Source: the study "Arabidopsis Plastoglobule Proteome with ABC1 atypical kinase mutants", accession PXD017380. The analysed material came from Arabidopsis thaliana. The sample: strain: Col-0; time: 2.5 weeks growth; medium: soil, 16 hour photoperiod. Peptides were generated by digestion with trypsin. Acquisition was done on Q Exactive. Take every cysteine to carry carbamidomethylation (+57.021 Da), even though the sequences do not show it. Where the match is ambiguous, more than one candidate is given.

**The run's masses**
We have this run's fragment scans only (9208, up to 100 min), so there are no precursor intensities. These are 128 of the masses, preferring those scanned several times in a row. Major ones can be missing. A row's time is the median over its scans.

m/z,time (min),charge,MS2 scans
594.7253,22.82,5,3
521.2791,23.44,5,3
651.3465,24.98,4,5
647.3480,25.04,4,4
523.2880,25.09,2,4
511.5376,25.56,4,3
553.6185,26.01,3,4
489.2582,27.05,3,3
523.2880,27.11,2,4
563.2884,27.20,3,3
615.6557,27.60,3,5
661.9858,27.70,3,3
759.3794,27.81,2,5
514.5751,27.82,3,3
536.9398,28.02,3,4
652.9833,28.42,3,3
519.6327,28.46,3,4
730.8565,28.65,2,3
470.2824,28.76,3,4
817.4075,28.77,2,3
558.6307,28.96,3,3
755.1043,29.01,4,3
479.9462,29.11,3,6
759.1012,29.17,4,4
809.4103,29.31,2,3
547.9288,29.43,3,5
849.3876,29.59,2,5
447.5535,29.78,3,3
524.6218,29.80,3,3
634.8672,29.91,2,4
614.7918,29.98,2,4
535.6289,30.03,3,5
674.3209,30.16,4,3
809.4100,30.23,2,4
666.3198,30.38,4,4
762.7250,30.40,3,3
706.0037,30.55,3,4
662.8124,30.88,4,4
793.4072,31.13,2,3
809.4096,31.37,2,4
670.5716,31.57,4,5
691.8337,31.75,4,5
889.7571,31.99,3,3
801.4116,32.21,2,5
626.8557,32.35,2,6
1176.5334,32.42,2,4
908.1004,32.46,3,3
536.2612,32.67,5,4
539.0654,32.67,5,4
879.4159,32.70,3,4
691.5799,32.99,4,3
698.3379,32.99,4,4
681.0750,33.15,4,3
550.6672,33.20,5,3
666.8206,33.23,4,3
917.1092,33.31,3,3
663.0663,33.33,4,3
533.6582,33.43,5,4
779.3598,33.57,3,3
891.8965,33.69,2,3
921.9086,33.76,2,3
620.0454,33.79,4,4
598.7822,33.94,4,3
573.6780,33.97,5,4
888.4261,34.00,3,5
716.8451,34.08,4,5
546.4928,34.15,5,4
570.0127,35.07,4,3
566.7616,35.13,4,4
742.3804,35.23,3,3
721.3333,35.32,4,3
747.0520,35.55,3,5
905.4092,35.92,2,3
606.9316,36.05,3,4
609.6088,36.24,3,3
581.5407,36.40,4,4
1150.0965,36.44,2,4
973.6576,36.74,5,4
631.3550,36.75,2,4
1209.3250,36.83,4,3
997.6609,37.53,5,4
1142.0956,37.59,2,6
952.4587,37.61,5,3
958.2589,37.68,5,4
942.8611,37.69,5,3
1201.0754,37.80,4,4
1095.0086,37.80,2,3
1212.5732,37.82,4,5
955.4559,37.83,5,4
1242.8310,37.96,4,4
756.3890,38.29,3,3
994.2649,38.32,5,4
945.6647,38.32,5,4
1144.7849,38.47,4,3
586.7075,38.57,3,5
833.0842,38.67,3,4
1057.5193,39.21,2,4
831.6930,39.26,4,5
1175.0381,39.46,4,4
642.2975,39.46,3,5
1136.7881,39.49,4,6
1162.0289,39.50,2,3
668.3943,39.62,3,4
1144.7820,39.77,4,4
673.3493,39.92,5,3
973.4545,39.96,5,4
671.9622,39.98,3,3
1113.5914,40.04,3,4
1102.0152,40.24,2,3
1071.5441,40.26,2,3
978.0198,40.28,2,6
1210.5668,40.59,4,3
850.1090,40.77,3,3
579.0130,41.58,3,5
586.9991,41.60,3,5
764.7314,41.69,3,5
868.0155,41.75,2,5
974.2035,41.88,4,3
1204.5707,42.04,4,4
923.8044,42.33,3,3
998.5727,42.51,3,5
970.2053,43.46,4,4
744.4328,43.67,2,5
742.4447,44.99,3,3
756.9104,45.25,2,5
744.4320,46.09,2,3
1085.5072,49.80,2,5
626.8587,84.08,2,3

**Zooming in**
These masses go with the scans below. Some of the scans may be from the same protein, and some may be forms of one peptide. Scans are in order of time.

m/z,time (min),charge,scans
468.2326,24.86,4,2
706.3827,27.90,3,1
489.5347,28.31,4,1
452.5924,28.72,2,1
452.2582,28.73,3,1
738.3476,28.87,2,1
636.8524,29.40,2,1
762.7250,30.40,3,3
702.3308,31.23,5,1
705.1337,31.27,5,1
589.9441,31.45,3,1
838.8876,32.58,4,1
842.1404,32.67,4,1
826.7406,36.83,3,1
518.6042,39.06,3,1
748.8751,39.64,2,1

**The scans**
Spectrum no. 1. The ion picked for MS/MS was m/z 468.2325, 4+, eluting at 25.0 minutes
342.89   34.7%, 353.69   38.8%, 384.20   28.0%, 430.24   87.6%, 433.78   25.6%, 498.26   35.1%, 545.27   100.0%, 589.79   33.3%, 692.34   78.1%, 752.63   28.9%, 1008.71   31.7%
Proposed sequence: ELRTPHSGYHFDGTPR - low, 60%; else something else - low, 40%
Ion assignments:
y4: 430.24
y5: 545.27
b10^2: 589.79
y6: 692.34

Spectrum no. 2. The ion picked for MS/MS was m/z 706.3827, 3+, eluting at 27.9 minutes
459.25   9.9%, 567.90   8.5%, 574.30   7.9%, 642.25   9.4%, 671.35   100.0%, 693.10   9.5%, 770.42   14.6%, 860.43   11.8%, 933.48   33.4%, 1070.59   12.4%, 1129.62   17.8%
Proposed sequence: SETDKISVKPVYVPTSPNR - fairly high, 90%
Ion assignments:
y5: 574.30
y6: 671.35
y7: 770.42
b8: 860.43
y8: 933.48
y10: 1129.62

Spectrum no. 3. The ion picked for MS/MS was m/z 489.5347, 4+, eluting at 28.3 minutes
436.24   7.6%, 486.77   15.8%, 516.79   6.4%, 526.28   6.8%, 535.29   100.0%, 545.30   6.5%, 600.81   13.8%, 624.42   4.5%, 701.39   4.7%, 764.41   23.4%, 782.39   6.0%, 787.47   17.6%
Proposed sequence: ISVKPVYVPTSPNRELR - fairly high, 90%
Ion assignments:
y7^2: 436.24
y8^2: 486.77
y9-H2O^2: 526.28
y9^2: 535.29
b6: 624.42
y13^2: 764.41
b7: 787.47

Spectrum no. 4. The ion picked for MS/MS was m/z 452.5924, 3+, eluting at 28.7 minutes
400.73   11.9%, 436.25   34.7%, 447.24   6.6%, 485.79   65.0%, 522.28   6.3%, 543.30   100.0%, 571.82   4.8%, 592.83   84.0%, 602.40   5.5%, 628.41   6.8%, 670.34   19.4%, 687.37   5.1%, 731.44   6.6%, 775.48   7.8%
Proposed sequence: GLVDVAIGGNQRR at M+1 - high, 99%
Ion assignments:
y7^2: 400.73
y8^2: 436.25
y9^2: 485.79
y10^2: 543.30
y11^2: 592.83
y6-NH3: 670.34
y6: 687.37

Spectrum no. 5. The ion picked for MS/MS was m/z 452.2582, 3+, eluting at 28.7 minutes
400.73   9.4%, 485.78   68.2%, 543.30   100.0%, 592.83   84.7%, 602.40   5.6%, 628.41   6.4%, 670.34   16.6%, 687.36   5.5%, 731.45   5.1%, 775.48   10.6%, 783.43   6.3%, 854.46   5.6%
Proposed sequence: GLVDVAIGGNQRR - fairly high, 90%
Ion assignments:
y7^2: 400.73
y9^2: 485.78
y10^2: 543.30
y11^2: 592.83
y6-NH3: 670.34
y6: 687.36
y7-NH3: 783.43
y8-NH3: 854.46

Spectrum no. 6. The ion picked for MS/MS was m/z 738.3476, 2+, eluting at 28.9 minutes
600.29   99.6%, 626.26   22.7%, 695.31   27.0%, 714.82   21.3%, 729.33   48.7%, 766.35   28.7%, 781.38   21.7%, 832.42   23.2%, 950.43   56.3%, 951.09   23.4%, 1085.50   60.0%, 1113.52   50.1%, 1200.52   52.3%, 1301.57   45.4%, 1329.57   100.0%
Proposed sequence: FEFRDAPSYSEK - high, 99%
Ion assignments:
y10^2: 600.29
b5: 695.31
prec-H2O^2: 729.33
b6: 766.35
y7: 781.38
b8: 950.43
a9: 1085.50
b9: 1113.52
b10: 1200.52
a11: 1301.57
b11: 1329.57

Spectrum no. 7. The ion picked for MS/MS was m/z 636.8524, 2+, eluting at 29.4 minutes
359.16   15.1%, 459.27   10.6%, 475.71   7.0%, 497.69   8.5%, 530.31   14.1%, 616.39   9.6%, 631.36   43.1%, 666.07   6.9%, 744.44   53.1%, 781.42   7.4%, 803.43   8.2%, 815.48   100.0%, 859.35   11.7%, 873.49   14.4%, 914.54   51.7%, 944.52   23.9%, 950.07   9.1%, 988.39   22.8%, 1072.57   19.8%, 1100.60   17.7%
Proposed sequence: ATGEVALTAGGGLR - high, 99%
Ion assignments:
b4: 359.16
y5: 459.27
y6: 530.31
y7: 631.36
y8: 744.44
y9: 815.48
y10: 914.54
y12: 1100.60

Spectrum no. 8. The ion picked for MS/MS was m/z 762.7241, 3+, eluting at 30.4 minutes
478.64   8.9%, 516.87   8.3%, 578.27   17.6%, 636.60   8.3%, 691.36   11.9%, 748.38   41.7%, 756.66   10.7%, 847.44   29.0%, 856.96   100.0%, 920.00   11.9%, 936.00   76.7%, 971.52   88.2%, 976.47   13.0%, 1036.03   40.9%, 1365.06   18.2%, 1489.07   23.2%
Proposed sequence: TNEAGTPLRAPTTEVGLATACR - fairly high, 90%
Ion assignments:
y5: 578.27
y6: 691.36
y7: 748.38
y8: 847.44
y16^2: 856.96
y18^2: 936.00
y19^2: 971.52
y9: 976.47
y20^2: 1036.03

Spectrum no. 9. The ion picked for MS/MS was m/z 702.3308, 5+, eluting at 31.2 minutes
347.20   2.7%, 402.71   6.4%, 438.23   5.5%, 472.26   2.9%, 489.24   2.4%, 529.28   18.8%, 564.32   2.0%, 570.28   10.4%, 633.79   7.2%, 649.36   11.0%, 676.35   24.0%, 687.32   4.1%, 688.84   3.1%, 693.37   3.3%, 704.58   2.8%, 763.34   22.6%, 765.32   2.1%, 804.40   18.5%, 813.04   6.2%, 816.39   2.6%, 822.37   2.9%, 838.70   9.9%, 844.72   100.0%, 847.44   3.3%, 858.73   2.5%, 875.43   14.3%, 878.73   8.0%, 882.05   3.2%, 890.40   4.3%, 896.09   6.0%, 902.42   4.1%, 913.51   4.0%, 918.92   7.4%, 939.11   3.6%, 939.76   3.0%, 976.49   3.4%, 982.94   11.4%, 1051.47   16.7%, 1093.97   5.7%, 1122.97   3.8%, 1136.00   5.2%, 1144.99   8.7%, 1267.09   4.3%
Proposed sequence: RVSEGFQATPFWHQGHICDDGRTDYAETVK - fairly high, 90%
Ion assignments:
b7^2: 402.71
b8^2: 438.23
b4: 472.26
b5: 529.28
y10^2: 570.28
b6: 676.35
y19^3: 763.34
y13^2: 765.32
b7: 804.40
y21^3: 844.72
b8: 875.43
y15^2: 890.40
y16^2: 918.92
b9: 976.49
y17^2: 982.94
y18^2: 1051.47
y19-NH3^2: 1136.00

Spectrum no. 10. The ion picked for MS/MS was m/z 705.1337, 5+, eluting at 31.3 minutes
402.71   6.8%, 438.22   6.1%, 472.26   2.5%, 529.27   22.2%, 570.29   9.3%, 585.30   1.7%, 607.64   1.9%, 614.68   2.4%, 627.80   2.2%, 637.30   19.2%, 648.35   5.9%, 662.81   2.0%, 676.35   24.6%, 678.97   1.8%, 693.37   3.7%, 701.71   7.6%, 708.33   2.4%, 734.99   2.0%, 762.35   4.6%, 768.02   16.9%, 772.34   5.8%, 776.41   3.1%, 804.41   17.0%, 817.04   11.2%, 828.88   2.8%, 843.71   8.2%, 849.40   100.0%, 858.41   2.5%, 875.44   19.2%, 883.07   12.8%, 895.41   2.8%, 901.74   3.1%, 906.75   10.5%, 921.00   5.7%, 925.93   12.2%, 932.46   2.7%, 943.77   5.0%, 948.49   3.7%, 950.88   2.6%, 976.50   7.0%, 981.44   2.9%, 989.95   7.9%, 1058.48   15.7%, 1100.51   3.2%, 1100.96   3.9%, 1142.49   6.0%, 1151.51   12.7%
Proposed sequence: unidentified

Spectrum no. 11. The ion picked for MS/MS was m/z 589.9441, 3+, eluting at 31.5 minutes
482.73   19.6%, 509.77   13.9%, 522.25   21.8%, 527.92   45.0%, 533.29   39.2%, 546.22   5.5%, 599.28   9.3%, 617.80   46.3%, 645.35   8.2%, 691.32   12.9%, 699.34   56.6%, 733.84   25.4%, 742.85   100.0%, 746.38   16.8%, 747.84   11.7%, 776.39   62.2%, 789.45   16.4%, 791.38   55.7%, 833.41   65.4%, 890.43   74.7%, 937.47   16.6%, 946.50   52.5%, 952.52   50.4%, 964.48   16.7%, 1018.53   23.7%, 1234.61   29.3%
Proposed sequence: DAPSYSEKNWGGGFPR - high, 99%
Ion assignments:
y9^2: 509.77
y14^3: 527.92
y5: 533.29
y11^2: 617.80
y12^2: 699.34
y13-H2O^2: 733.84
y13^2: 742.85
y7: 776.39
y14^2: 791.38
y8: 890.43
y9: 1018.53
y11: 1234.61

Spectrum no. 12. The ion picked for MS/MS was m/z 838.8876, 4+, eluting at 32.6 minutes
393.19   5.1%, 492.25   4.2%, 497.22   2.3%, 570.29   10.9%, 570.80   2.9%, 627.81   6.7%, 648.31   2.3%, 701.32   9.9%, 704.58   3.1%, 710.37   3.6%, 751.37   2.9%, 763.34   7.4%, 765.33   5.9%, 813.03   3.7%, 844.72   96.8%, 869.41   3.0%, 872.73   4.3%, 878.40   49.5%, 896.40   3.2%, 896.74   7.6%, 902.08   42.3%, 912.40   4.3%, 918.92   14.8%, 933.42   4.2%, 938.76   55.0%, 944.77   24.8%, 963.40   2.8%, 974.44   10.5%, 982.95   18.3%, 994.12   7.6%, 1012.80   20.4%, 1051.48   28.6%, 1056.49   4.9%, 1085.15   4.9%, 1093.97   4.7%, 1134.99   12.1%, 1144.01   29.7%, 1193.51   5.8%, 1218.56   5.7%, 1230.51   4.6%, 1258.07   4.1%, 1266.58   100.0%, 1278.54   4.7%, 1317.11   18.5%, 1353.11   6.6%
Proposed sequence: VSEGFQATPFWHQGHICDDGRTDYAETVK at M+1 - fairly high, 90%
Ion assignments:
y10^2: 570.29
y11^2: 627.81
b6: 648.31
y18^3: 701.32
y6: 710.37
y19^3: 763.34
y13^2: 765.33
y21^3: 844.72
y22^3: 878.40
y23^3: 902.08
y16^2: 918.92
y24^3: 944.77
y17-NH3^2: 974.44
y17^2: 982.95
y26^3: 1012.80
y18^2: 1051.48
y21-NH3^2: 1258.07
y21^2: 1266.58
y22^2: 1317.11

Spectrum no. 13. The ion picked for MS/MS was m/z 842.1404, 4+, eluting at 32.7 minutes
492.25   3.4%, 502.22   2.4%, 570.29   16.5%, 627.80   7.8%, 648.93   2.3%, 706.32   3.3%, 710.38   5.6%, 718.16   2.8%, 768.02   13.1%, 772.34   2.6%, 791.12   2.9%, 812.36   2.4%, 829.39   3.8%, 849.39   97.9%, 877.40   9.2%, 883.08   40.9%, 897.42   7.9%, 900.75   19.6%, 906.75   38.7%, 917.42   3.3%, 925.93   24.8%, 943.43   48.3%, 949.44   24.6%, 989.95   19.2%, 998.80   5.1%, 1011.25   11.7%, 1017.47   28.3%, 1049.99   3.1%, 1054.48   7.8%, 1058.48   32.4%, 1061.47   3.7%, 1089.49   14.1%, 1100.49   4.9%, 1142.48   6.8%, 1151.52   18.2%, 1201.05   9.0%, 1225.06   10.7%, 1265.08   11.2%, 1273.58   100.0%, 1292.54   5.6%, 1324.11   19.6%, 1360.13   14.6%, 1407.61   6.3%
Proposed sequence: unassigned

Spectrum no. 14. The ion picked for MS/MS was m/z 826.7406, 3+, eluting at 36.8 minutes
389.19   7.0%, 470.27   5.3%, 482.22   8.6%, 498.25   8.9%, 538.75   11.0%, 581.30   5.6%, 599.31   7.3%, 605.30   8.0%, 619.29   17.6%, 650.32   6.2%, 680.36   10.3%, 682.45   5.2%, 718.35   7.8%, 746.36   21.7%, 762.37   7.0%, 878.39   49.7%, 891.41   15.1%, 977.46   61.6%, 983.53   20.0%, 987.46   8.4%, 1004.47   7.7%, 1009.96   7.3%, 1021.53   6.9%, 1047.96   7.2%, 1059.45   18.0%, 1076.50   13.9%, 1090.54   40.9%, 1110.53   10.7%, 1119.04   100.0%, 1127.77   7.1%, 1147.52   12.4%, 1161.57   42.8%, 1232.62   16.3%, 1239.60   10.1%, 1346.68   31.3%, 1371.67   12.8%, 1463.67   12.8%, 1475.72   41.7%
Proposed sequence: QLPGLTETYENAALVCVHYDGK - high, 99%
Ion assignments:
y4: 482.22
y10^2: 581.30
int PGLTET: 599.31
y5: 619.29
y6: 718.35
y20^3: 746.36
y7: 878.39
y8: 977.46
y9: 1090.54
y20-NH3^2: 1110.53
y20^2: 1119.04
y10: 1161.57
y11: 1232.62
y12: 1346.68
b13-NH3: 1371.67
y13: 1475.72

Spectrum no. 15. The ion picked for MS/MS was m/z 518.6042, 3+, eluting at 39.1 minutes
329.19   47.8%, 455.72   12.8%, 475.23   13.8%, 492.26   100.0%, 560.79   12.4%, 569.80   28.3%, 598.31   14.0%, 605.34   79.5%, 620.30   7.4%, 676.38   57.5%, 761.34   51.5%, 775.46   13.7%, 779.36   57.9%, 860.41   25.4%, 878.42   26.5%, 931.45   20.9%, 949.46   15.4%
Proposed sequence: QSLSPLEVALYGPR plus an aluminium ion in place of three protons (+23.958 Da), site not determined - low, 40%; else something else - low, 60%
Ion assignments:
y3: 329.19
y8-H2O^2: 455.72
y4-NH3: 475.23
y4: 492.26
y10-H2O^2: 560.79
y10^2: 569.80
y5: 605.34
y6: 676.38
b7-H2O: 761.34
y7: 775.46
b7: 779.36
b8-H2O: 860.41
b8: 878.42
b9-H2O: 931.45
b9: 949.46

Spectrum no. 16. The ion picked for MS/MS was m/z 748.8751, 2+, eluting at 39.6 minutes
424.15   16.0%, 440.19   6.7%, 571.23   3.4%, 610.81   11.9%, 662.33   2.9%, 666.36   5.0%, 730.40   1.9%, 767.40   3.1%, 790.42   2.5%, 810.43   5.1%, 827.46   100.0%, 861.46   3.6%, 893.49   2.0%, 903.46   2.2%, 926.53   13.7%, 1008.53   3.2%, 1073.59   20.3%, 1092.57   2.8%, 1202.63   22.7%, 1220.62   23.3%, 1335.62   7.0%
Proposed sequence: MYEFVPWNGVVR - fairly high, 90%
Ion assignments:
b3: 424.15
b4: 571.23
y6: 730.40
y7-NH3: 810.43
y7: 827.46
y8: 926.53
y9: 1073.59
y10: 1202.63

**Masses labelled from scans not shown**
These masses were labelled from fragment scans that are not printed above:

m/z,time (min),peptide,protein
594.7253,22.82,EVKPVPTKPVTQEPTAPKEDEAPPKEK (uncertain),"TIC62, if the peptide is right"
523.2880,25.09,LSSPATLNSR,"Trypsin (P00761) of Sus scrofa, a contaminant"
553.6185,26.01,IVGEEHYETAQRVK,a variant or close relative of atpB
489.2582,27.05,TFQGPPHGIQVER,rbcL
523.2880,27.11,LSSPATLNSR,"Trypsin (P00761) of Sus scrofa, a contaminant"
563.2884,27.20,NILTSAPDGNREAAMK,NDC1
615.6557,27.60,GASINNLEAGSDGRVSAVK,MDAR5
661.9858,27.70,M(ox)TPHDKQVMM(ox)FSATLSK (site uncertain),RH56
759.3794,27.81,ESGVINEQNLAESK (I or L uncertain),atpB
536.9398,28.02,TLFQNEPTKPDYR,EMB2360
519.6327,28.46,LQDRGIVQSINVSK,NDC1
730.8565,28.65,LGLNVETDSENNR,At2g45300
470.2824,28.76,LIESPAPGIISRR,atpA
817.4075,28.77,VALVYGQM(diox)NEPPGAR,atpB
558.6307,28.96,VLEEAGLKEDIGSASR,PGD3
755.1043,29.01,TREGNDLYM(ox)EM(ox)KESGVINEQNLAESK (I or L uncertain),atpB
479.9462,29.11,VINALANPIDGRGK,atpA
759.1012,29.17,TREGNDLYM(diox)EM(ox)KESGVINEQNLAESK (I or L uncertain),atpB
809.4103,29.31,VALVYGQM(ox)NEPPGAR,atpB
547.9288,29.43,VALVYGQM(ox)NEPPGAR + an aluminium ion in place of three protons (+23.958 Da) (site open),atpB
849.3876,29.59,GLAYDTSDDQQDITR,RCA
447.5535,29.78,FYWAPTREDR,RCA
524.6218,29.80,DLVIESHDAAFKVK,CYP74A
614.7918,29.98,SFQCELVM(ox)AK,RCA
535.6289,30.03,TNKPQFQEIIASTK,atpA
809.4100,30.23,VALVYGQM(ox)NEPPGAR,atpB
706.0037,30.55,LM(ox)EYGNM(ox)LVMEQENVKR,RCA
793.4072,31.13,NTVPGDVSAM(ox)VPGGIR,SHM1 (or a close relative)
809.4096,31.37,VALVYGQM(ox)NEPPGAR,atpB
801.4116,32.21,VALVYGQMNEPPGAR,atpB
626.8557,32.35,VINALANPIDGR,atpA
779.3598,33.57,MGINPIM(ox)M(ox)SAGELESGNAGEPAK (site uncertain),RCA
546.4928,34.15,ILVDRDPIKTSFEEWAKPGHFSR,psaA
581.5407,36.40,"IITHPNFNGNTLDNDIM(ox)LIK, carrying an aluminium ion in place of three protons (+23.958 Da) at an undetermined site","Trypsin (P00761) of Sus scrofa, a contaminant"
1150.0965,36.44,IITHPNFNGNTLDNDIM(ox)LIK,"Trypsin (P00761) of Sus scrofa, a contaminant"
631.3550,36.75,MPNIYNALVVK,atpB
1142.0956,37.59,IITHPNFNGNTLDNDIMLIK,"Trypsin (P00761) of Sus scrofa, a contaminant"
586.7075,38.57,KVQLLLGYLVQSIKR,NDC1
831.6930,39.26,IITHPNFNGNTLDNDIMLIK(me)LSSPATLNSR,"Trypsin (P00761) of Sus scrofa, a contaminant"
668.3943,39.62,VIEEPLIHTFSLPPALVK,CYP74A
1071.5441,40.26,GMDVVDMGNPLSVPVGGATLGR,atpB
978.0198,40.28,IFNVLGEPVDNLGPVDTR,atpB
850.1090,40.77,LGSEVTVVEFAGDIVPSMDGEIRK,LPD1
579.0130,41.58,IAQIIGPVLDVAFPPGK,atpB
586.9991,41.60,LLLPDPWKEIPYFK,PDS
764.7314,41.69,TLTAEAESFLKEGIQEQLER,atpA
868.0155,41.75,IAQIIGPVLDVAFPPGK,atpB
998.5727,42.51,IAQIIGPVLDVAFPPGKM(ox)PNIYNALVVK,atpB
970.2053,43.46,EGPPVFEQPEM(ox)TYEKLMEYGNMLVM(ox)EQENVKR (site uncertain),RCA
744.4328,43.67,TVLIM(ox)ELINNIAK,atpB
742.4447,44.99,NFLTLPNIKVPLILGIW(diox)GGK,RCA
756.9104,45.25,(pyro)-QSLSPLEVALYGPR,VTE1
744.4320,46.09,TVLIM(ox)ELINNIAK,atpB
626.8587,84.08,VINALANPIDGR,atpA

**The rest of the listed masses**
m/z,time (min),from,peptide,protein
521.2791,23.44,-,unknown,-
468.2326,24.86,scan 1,ELRTPHSGYHFDGTPR (uncertain),"VTE1, if the peptide is right"
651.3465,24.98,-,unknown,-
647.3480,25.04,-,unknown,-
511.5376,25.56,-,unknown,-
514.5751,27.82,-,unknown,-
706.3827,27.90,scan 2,SETDKISVKPVYVPTSPNR,VTE1
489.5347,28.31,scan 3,ISVKPVYVPTSPNRELR,VTE1
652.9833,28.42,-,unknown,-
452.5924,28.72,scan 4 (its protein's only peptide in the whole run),GLVDVAIGGNQRR at M+1,Putative serine protease-like protein (Q8RWB6) (rests on one peptide)
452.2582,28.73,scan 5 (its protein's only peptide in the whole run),GLVDVAIGGNQRR,Putative serine protease-like protein (Q8RWB6) (rests on one peptide)
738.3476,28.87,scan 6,FEFRDAPSYSEK,VTE1
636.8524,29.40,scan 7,ATGEVALTAGGGLR,VTE1
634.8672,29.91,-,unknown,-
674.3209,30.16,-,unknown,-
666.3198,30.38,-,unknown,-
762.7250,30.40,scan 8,TNEAGTPLRAPTTEVGLATACR,VTE1
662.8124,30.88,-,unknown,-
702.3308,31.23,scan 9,RVSEGFQATPFWHQGHICDDGRTDYAETVK,VTE1
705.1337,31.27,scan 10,unknown,-
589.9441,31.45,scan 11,DAPSYSEKNWGGGFPR,VTE1
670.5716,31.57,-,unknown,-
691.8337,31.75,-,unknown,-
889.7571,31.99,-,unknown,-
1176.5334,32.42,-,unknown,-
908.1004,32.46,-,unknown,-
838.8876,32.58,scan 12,VSEGFQATPFWHQGHICDDGRTDYAETVK at M+1,VTE1
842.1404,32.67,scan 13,unknown,-
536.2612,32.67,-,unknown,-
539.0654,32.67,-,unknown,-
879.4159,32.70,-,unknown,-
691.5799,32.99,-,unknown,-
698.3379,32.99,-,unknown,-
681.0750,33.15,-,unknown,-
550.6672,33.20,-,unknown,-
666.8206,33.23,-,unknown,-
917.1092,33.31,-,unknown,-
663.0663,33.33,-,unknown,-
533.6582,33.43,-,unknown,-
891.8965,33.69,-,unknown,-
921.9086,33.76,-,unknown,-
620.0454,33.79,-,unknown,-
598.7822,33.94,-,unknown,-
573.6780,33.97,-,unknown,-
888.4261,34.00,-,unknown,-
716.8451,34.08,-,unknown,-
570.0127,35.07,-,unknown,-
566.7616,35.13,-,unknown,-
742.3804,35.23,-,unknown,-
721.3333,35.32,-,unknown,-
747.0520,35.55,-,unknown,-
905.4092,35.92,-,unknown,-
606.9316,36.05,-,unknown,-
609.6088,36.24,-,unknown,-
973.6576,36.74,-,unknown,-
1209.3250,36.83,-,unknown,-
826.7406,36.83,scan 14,QLPGLTETYENAALVCVHYDGK,VTE1
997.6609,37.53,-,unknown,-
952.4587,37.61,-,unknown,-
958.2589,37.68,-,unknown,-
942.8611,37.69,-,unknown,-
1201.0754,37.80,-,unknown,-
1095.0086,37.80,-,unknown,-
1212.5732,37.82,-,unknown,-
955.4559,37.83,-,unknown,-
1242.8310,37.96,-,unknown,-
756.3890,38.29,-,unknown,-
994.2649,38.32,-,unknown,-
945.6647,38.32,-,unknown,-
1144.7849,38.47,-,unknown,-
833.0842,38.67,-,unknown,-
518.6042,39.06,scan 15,QSLSPLEVALYGPR with an aluminium ion in place of three protons (+23.958 Da) (unlocalised) (only a guess),"VTE1, if the peptide is right"
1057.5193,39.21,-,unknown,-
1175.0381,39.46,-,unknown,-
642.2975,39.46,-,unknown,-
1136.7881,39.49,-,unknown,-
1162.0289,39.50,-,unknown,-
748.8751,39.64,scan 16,MYEFVPWNGVVR,VTE1
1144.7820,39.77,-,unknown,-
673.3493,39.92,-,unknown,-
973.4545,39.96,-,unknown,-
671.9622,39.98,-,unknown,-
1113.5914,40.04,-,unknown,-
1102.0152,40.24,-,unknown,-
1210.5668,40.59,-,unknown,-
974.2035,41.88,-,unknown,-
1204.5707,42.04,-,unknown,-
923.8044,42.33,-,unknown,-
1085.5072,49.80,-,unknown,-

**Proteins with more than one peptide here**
- Scans 2, 3, 6, 7, 8, 9, 11, 12, 14 and 16: 10 peptides of Tocopherol cyclase, chloroplastic (VTE1, Q94FY7). These scans cover residues 55-76, 194-223, 281-300, 313-360 and 386-407 of its 488 residues. Scans 1 and 15 may belong here too.